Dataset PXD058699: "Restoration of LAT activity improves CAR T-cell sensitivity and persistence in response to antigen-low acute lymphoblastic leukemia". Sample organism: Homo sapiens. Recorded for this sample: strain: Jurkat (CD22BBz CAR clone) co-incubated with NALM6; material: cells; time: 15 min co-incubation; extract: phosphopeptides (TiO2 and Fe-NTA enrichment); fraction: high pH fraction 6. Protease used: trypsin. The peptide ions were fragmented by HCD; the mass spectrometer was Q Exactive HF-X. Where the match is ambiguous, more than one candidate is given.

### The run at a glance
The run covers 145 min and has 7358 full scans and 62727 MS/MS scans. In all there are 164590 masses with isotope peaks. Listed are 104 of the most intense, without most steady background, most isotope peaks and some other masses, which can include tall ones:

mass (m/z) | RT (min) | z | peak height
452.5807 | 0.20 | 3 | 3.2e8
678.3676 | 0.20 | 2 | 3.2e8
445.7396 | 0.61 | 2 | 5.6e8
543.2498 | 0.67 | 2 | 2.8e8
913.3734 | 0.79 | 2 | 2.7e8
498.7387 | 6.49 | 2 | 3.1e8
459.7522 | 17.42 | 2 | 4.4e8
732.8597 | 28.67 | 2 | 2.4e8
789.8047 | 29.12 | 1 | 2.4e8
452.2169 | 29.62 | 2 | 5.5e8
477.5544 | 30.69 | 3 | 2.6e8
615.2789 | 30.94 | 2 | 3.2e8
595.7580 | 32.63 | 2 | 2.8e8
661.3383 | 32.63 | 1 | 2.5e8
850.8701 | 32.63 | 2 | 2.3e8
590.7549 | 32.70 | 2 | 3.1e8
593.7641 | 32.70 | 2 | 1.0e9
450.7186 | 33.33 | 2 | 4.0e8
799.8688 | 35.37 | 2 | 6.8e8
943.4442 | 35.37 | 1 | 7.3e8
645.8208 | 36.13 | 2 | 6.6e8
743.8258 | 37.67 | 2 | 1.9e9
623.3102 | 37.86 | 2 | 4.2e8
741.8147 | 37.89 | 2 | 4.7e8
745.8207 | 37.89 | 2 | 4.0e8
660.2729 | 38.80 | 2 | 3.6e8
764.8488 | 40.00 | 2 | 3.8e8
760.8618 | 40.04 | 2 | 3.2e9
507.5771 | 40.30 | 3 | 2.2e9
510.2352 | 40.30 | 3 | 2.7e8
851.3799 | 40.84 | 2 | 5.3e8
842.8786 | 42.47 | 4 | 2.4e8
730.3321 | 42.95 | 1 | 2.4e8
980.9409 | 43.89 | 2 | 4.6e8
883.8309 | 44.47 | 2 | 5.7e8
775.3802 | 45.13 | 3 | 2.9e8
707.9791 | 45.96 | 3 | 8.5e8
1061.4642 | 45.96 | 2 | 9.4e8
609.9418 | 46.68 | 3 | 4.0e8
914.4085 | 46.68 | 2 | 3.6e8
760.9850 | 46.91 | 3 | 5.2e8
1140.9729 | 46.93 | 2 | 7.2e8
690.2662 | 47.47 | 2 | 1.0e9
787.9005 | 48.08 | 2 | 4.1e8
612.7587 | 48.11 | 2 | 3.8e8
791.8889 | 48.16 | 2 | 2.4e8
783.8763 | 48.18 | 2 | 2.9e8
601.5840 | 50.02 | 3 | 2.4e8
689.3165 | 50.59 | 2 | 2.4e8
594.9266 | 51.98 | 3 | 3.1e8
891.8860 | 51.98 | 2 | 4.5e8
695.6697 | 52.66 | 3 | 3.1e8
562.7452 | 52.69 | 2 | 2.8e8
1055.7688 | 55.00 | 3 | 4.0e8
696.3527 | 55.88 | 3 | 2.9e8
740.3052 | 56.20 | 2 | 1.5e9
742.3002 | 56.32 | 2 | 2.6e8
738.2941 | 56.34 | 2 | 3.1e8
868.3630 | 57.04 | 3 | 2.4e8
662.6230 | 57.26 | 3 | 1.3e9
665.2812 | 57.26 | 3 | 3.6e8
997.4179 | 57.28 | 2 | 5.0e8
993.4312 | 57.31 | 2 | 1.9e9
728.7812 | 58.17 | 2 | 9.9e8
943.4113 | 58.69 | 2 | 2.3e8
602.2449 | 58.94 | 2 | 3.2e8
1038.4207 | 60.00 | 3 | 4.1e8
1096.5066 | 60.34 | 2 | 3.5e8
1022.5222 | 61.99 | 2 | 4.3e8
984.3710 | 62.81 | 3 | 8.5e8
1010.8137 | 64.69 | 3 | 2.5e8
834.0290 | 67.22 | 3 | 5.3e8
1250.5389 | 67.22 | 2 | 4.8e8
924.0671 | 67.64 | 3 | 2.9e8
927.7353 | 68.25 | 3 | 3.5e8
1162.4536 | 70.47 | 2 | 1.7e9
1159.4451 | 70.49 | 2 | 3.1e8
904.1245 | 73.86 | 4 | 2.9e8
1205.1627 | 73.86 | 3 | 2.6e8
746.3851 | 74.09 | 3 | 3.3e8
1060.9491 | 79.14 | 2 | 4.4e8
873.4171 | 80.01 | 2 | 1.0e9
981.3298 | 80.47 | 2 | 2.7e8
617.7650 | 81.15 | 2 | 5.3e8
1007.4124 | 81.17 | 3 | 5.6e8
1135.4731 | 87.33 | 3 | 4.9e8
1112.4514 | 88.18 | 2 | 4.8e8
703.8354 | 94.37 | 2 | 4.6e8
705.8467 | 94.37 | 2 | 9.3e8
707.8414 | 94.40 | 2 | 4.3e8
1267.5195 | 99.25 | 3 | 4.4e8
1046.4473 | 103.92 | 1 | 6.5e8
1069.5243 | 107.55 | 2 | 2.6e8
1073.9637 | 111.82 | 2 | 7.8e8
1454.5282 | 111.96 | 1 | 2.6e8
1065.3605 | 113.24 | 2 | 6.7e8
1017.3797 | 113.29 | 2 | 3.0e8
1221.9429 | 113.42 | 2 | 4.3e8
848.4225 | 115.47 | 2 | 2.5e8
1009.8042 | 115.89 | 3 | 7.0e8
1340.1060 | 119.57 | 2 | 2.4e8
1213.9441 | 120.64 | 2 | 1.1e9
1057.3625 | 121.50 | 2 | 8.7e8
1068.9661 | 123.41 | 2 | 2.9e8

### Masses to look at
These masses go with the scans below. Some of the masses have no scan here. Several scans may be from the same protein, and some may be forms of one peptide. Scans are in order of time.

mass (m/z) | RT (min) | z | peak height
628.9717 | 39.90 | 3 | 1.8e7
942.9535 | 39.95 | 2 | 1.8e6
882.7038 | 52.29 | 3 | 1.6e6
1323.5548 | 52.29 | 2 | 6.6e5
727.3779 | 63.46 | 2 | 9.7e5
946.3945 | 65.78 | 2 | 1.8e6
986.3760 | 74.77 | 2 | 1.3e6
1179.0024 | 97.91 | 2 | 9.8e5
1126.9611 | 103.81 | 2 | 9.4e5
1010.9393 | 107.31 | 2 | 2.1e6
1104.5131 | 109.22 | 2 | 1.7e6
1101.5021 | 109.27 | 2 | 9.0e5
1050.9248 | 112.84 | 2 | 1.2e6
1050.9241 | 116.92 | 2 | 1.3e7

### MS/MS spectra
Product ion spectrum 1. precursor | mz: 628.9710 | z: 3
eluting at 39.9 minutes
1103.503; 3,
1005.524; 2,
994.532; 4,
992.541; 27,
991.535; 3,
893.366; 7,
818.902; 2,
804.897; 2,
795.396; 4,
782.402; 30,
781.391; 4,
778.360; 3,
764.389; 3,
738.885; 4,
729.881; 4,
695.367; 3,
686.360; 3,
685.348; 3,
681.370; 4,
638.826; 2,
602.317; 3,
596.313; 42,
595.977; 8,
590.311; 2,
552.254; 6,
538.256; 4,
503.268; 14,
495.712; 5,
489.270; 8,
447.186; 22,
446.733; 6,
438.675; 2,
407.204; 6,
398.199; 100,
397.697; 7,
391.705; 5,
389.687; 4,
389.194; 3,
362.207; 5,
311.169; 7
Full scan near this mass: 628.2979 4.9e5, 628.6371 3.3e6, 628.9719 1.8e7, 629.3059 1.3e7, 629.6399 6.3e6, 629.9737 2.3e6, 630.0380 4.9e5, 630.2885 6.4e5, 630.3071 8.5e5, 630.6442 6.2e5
Annotated peaks:
ion	m/z
y3	398.199
prec-H3PO4³⁺	596.313
y7	782.402
y9	992.541
b7²⁺	447.186
b9-H3PO4²⁺	503.268
y2	311.169
b7	893.366
b9²⁺	552.254
y7²⁺	391.705
b8²⁺	495.712
b7-H3PO4	795.396
b14-H3PO4²⁺	738.885
y7-H2O	764.389
y6	685.348
b13-H3PO4²⁺	695.367
b9	1103.503
b9-H3PO4	1005.524
b7-NH3²⁺	438.675
b12-H3PO4²⁺	638.826
b15-H3PO4²⁺	818.902
ID: R(+6)NS(ph)R(+6)DGDPLPSSLSC(cam)K(+4)
Probability correct: 0.99

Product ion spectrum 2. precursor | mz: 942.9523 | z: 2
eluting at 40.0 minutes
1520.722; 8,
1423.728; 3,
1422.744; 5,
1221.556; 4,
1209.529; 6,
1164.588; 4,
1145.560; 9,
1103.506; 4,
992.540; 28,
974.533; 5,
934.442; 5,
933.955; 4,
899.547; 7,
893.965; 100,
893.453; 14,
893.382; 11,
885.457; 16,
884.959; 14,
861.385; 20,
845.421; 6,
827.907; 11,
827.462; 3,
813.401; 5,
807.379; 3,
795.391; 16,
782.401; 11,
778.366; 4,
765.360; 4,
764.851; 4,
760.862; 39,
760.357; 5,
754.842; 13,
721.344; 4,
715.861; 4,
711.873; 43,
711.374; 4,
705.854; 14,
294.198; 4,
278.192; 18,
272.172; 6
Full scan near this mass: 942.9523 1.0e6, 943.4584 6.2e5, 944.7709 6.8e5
Same neutral mass as scan 1, in a different charge state and at about the same time. Recurring here: that scan's b9, y7 and y9.
Annotated peaks:
ion	m/z
prec-H3PO4²⁺	893.965
y9	992.540
b7-H3PO4	795.391
y7	782.401
y9-H2O	974.533
prec-NH3²⁺	934.442
prec-H2O²⁺	933.955
y11	1164.588
b9	1103.506
y13-H2O	1423.728
ID: R(+6)NS(ph)R(+6)DGDPLPSSLSC(cam)K(+4)
Probability correct: 0.60

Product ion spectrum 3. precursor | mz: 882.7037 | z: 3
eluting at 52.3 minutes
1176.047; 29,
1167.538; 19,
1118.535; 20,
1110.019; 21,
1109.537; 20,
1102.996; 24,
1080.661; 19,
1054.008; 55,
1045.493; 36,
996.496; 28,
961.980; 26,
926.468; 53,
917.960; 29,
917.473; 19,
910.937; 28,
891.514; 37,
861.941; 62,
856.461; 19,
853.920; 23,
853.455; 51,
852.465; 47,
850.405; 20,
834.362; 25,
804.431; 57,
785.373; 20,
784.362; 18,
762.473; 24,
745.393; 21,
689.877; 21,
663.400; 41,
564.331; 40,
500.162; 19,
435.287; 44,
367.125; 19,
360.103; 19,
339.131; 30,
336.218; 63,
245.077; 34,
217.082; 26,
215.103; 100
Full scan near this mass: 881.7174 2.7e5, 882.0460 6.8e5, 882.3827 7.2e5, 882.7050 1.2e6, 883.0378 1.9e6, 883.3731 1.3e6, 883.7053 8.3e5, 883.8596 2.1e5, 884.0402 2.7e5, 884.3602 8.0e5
Annotated peaks:
ion	m/z
b2	215.103
y3	336.218
y16-H3PO4²⁺	861.941
y15-H3PO4²⁺	804.431
y17-H3PO4²⁺	926.468
y4	435.287
y6	663.400
y5	564.331
y8	891.514
y19-H3PO4²⁺	1045.493
internal DE	245.077
y16²⁺	910.937
internal DT	217.082
y18-H3PO4²⁺	961.980
y7	762.473
y20-H3PO4²⁺	1102.996
y13-H3PO4²⁺	689.877
y10	1080.661
internal DED	360.103
y21-H3PO4²⁺	1167.538
ID: VDEDS(ph)AEDTQS(ph)NDGK(+4)EVVEVGQK(+4)
Probability correct: 0.90
Competing matches: VDEDS(ph)AEDT(ph)QSNDGK(+4)EVVEVGQK(+4) (0.05)

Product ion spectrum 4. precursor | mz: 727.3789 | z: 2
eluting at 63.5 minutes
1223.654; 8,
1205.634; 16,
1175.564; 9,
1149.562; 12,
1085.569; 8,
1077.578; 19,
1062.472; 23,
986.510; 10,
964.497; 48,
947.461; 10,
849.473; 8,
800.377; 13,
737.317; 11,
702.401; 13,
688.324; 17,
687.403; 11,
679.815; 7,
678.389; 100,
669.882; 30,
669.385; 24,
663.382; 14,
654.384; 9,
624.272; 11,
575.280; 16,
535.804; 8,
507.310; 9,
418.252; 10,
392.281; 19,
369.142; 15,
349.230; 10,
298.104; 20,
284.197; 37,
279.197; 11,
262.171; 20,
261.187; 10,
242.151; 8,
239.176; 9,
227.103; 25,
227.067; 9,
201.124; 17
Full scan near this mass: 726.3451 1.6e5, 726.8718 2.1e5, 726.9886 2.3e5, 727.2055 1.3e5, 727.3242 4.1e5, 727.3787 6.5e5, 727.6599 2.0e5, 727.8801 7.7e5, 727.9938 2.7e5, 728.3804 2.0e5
Annotated peaks:
ion	m/z
prec-H3PO4²⁺	678.389
b9-H3PO4	964.497
b9	1062.472
y2-NH3	262.171
y3	392.281
b10-H3PO4	1077.578
b11-H3PO4	1205.634
b7	800.377
b7-H3PO4	702.401
y2	279.197
y2-H2O	261.187
b4-H3PO4	418.252
b3	349.230
y4	507.310
b10	1175.564
y5	654.384
b8-H3PO4	849.473
internal LQ	242.151
ID: R(+6)VSS(ph)NGIFDLQK(+4)
Probability correct: 0.90
Competing matches: R(+6)VS(ph)SNGIFDLQK(+4) (0.05)

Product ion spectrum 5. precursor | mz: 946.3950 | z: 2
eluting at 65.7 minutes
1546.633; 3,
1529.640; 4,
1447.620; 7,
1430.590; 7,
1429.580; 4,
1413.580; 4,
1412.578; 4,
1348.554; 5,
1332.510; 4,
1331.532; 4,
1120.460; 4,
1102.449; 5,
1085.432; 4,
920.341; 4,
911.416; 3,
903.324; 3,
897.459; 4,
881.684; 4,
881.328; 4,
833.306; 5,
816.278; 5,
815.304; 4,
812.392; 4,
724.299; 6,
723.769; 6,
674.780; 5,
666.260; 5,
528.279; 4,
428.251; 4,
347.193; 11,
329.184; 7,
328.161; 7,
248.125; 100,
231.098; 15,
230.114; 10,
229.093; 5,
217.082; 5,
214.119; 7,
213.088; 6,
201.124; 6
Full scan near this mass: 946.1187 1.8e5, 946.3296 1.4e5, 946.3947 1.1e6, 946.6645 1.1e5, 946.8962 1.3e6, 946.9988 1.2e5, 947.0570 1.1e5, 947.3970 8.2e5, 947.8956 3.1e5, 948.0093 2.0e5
Annotated peaks:
ion	m/z
y2	248.125
y2-NH3	231.098
y3	347.193
y2-H2O	230.114
b15-H3PO4	1447.620
y3-H2O	329.184
internal NV	214.119
internal NNV	328.161
internal SL	201.124
internal NN	229.093
b9-H3PO4	833.306
b14-H3PO4	1348.554
b2	217.082
b10-H3PO4	920.341
b12-H3PO4	1120.460
y4-H2O	428.251
ID: SENGM(ox)TGS(ph)ASSLNNVVTQ
Probability correct: 0.40
Competing matches: SENGM(ox)TGSAS(ph)SLNNVVTQ (0.20); SENGM(ox)TGSASS(ph)LNNVVTQ (0.15); SENGM(ox)T(ph)GSASSLNNVVTQ (0.10)

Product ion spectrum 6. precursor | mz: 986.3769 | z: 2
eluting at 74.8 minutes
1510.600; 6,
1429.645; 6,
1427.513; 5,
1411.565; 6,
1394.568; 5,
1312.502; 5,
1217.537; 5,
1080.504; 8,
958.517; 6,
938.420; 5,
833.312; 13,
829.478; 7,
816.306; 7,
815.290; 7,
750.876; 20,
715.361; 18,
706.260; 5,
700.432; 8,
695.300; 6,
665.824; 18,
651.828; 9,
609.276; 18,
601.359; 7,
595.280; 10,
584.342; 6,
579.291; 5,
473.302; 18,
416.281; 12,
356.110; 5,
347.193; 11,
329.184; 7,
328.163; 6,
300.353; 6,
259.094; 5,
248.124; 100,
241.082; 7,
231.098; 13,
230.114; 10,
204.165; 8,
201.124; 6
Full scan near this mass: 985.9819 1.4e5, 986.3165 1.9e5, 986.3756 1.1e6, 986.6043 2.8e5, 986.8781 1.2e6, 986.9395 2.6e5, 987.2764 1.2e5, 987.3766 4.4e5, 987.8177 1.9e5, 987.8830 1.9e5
Annotated peaks:
ion	m/z
y2	248.124
y2-NH3	231.098
b9-H3PO4	833.312
y3	347.193
y2-H2O	230.114
y3-H2O	329.184
internal NNV	328.163
ID: SENGM(ox)TGS(ph)ASS(ph)LNNVVTQ
Probability correct: 0.15
Competing matches: S(ph)ENGM(ox)TGSASS(ph)LNNVVTQ (0.10); SENGM(ox)TGS(ph)AS(ph)SLNNVVTQ (0.10); SENGM(ox)T(ph)GSASS(ph)LNNVVTQ (0.10)

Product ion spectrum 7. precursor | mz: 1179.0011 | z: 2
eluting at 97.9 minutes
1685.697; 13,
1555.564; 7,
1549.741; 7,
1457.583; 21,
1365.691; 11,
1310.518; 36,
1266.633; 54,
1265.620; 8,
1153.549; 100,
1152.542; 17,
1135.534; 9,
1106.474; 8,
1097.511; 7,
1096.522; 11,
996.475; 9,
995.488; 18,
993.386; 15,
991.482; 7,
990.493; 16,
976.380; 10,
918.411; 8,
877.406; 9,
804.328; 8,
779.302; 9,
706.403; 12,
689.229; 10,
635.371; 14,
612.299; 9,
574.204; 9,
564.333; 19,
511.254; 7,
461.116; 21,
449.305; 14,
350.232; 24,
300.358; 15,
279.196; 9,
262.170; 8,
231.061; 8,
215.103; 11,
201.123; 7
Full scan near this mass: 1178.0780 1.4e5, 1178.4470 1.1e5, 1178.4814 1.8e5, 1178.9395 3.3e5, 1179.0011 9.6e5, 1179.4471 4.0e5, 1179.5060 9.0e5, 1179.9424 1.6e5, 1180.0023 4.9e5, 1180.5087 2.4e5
Annotated peaks:
ion	m/z
y11	1153.549
y12	1266.633
y3	350.232
y5	564.333
y9	995.488
b9-H3PO4	993.386
y6	635.371
y4	449.305
y7	706.403
y13	1365.691
y10	1096.522
b2	215.103
b6-H3PO4	612.299
y11-H2O	1135.534
y2	279.196
b7-H3PO4	779.302
y2-NH3	262.170
b10-H3PO4	1106.474
b5-H3PO4	511.254
y15-H3PO4	1549.741
ID: DVIS(ph)NTS(ph)DVIGTC(cam)EAADVAQK(+4)
Probability correct: 0.90
Competing matches: DVISNT(ph)S(ph)DVIGTC(cam)EAADVAQK(+4) (0.10)

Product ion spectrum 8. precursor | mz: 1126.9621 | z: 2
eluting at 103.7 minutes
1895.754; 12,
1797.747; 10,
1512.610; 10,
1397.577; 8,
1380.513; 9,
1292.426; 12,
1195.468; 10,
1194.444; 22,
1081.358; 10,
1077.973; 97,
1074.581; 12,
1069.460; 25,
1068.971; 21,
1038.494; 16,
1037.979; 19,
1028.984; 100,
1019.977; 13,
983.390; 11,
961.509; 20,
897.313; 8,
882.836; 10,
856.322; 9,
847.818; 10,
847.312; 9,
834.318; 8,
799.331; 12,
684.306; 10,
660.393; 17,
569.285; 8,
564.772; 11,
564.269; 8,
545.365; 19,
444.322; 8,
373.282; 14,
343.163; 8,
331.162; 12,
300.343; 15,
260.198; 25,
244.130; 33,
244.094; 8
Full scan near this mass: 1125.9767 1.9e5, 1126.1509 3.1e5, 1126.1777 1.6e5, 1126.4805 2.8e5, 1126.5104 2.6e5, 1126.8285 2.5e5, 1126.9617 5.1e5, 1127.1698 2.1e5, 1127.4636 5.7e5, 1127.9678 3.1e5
Annotated peaks:
ion	m/z
prec-H3PO4²⁺	1077.973
y2	260.198
b11-H3PO4	1194.444
y8	961.509
y5	545.365
y6	660.393
y3	373.282
b8-H3PO4	799.331
b11	1292.426
y9	1074.581
b17-H3PO4	1895.754
b7-H3PO4	684.306
b10-H3PO4	1081.358
b12-H3PO4	1380.513
b15-H3PO4²⁺	856.322
b6-H3PO4	569.285
b8	897.313
y4	444.322
ID: RGTGQS(ph)DDS(ph)DIWDDTALIK
Probability correct: 0.80
Competing matches: RGT(ph)GQSDDS(ph)DIWDDTALIK (0.15)

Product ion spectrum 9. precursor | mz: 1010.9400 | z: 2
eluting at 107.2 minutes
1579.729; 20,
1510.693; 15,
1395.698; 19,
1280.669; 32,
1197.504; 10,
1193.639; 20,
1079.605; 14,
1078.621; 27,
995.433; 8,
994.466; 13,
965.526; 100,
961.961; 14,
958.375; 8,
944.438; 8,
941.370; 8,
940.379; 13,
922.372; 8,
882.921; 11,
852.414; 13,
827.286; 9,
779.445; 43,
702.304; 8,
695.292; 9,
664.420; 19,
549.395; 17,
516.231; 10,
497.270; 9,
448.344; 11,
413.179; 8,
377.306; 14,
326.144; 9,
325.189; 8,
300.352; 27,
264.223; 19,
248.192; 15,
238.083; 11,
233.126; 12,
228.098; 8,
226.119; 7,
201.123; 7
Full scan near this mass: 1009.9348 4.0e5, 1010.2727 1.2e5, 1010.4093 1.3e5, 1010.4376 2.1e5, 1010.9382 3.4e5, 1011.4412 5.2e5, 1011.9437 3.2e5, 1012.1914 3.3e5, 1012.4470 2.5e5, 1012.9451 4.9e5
Annotated peaks:
ion	m/z
y8	965.526
y7	779.445
y11	1280.669
y10	1193.639
y6	664.420
y2	264.223
y12	1395.698
y5	549.395
prec-H3PO4²⁺	961.961
y3	377.306
y4	448.344
y16-H3PO4²⁺	882.921
b4-H2O	326.144
b10-H3PO4	958.375
b5-H3PO4	413.179
ID: GTGQS(ph)DDSDIWDDTALIK(+4)
Probability correct: 0.90
Competing matches: GT(ph)GQSDDSDIWDDTALIK(+4) (0.10)

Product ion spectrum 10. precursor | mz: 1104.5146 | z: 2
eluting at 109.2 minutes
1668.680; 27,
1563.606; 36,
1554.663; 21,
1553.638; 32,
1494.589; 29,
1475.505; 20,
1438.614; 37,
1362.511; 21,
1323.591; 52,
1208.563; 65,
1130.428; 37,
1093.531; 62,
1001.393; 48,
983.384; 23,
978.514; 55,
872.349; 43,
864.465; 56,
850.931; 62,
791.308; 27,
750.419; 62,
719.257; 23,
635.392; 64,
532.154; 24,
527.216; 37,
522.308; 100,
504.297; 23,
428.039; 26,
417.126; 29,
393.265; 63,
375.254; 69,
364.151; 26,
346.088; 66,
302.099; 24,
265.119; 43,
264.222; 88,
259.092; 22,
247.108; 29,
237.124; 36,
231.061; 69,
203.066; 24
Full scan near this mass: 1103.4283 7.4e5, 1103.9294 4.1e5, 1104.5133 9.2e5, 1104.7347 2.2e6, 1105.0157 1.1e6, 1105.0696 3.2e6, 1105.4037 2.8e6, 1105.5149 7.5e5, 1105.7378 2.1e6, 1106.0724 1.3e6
Annotated peaks: no assignments
ID: unidentified

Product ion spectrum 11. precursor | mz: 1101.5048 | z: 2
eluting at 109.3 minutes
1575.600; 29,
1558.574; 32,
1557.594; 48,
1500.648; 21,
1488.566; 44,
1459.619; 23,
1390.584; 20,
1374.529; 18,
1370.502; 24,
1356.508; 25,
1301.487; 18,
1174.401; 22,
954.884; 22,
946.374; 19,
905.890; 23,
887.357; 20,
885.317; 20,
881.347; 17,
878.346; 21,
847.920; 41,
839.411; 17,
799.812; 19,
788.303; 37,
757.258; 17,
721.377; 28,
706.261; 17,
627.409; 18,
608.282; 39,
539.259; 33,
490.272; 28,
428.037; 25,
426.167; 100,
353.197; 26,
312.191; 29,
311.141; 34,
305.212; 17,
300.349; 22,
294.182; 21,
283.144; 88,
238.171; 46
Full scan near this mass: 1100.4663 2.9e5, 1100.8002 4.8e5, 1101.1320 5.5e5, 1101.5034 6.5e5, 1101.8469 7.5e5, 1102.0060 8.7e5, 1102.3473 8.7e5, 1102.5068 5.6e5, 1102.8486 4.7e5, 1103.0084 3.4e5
Annotated peaks:
ion	m/z
b15-H2O	1557.594
b14	1488.566
b15²⁺	788.303
b15-NH3	1558.574
internal PTL	312.191
b15	1575.600
b13-H2O	1356.508
b11	1174.401
internal PTL-H2O	294.182
b17-H2O²⁺	878.346
b17²⁺	887.357
b8	885.317
b14-H3PO4	1390.584
b13	1374.529
y6	627.409
b7	757.258
ID: RSSSS(ph)GDQSSDSLNSPTLLAL
Probability correct: 0.30
Competing matches: RSSS(ph)SGDQSSDSLNSPTLLAL (0.25); RSS(ph)SSGDQSSDSLNSPTLLAL (0.20); RS(ph)SSSGDQSSDSLNSPTLLAL (0.15)

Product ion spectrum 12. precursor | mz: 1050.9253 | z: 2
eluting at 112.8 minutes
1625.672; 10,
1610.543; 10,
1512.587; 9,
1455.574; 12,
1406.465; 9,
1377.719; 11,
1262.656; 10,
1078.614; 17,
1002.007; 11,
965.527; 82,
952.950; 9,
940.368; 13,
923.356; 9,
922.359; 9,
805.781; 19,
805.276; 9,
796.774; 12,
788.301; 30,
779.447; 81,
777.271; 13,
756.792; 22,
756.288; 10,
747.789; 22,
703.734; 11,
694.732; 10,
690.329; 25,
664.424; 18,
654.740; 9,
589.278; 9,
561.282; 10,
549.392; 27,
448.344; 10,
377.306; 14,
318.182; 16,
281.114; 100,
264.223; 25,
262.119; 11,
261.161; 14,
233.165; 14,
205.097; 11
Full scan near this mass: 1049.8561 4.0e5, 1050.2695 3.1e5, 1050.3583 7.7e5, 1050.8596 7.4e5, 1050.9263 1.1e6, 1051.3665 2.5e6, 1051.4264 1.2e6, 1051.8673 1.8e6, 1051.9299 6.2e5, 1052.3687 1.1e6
Against scan 9, the neutral mass is about 79.97 Da heavier. Recurring here: that scan's y2, y3, y4, y5, y6, y7 and y8.
Annotated peaks:
ion	m/z
y8	965.527
y7	779.447
y5	549.392
y2	264.223
y6	664.424
y9	1078.614
y3	377.306
y4	448.344
y11-H3PO4	1262.656
ID: GTGQS(ph)DDS(ph)DIWDDTALIK(+4)
Probability correct: 0.70
Competing matches: GT(ph)GQSDDS(ph)DIWDDTALIK(+4) (0.25)

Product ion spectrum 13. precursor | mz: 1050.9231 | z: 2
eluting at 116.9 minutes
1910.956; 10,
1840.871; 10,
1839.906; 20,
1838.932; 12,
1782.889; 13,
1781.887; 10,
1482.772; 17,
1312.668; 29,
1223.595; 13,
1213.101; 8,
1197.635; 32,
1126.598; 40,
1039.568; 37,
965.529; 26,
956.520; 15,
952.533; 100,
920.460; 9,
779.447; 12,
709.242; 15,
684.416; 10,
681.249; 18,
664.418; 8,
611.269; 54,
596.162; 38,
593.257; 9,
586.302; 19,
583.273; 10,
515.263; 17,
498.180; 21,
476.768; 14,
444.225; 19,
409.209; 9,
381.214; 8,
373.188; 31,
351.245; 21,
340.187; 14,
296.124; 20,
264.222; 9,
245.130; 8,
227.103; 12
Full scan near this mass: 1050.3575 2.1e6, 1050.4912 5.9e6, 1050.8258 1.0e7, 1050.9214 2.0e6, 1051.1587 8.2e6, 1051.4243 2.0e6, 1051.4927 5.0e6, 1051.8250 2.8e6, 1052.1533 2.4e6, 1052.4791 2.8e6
Annotated peaks:
ion	m/z
y8	965.529
y7	779.447
y2	264.222
y6	664.418
ID: GTGQS(ph)DDS(ph)DIWDDTALIK(+4)
Probability correct: 0.40
Competing matches: GT(ph)GQSDDS(ph)DIWDDTALIK(+4) (0.15); GT(ph)GQS(ph)DDSDIWDDTALIK(+4) (0.05)

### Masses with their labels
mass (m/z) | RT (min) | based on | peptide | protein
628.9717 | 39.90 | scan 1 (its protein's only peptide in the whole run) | R(+6)NS(ph)R(+6)DGDPLPSSLSC(cam)K(+4) | MVD (rests on one peptide)
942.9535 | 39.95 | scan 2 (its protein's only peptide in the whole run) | R(+6)NS(ph)R(+6)DGDPLPSSLSC(cam)K(+4) (uncertain) | MVD, if the peptide is right (rests on one peptide)
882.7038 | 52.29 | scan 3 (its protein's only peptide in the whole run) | VDEDS(ph)AEDTQS(ph)NDGK(+4)EVVEVGQK(+4) (site uncertain) | SLK (rests on one peptide)
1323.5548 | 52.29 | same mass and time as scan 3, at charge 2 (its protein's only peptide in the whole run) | VDEDS(ph)AEDTQS(ph)NDGK(+4)EVVEVGQK(+4) (site uncertain) | SLK (rests on one peptide)
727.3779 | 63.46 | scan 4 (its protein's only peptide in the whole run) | R(+6)VSS(ph)NGIFDLQK(+4) (site uncertain) | MCTP2 (rests on one peptide)
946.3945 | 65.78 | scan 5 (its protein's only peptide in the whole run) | SENGM(ox)TGS(ph)ASSLNNVVTQ (site uncertain) | FSD1L (rests on one peptide)
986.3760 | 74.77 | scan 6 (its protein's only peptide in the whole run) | SENGM(ox)TGS(ph)ASS(ph)LNNVVTQ (only a guess) | FSD1L, if the peptide is right (rests on one peptide)
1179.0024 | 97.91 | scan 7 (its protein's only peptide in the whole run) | DVIS(ph)NTS(ph)DVIGTC(cam)EAADVAQK(+4) (site uncertain) | SLK (rests on one peptide)
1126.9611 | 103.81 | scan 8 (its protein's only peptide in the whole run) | RGTGQS(ph)DDS(ph)DIWDDTALIK (site uncertain) | SMN1 (rests on one peptide)
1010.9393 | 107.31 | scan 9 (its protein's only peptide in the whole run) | GTGQS(ph)DDSDIWDDTALIK(+4) (site uncertain) | SMN1 (rests on one peptide)
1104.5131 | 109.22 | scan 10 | unassigned | -
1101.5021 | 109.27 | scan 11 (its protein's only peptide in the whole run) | RSSSS(ph)GDQSSDSLNSPTLLAL (site uncertain) | FOSL2 (rests on one peptide)
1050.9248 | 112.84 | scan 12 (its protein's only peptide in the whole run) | GTGQS(ph)DDS(ph)DIWDDTALIK(+4) (site uncertain) | SMN1 (rests on one peptide)
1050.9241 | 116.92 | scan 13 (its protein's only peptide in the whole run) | GTGQS(ph)DDS(ph)DIWDDTALIK(+4) (only a guess) | SMN1, if the peptide is right (rests on one peptide)

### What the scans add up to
- Scans 3 and 7: 2 peptides of STE20-like serine/threonine-protein kinase (SLK, Q9H2G2). These scans cover residues 540-583 of its 1235 residues.
- Scans 8, 9 and 12: 2 peptides of Survival motor neuron protein (SMN1, Q16637). These scans cover residues 23-41 of its 294 residues. Scan 13 may belong here too.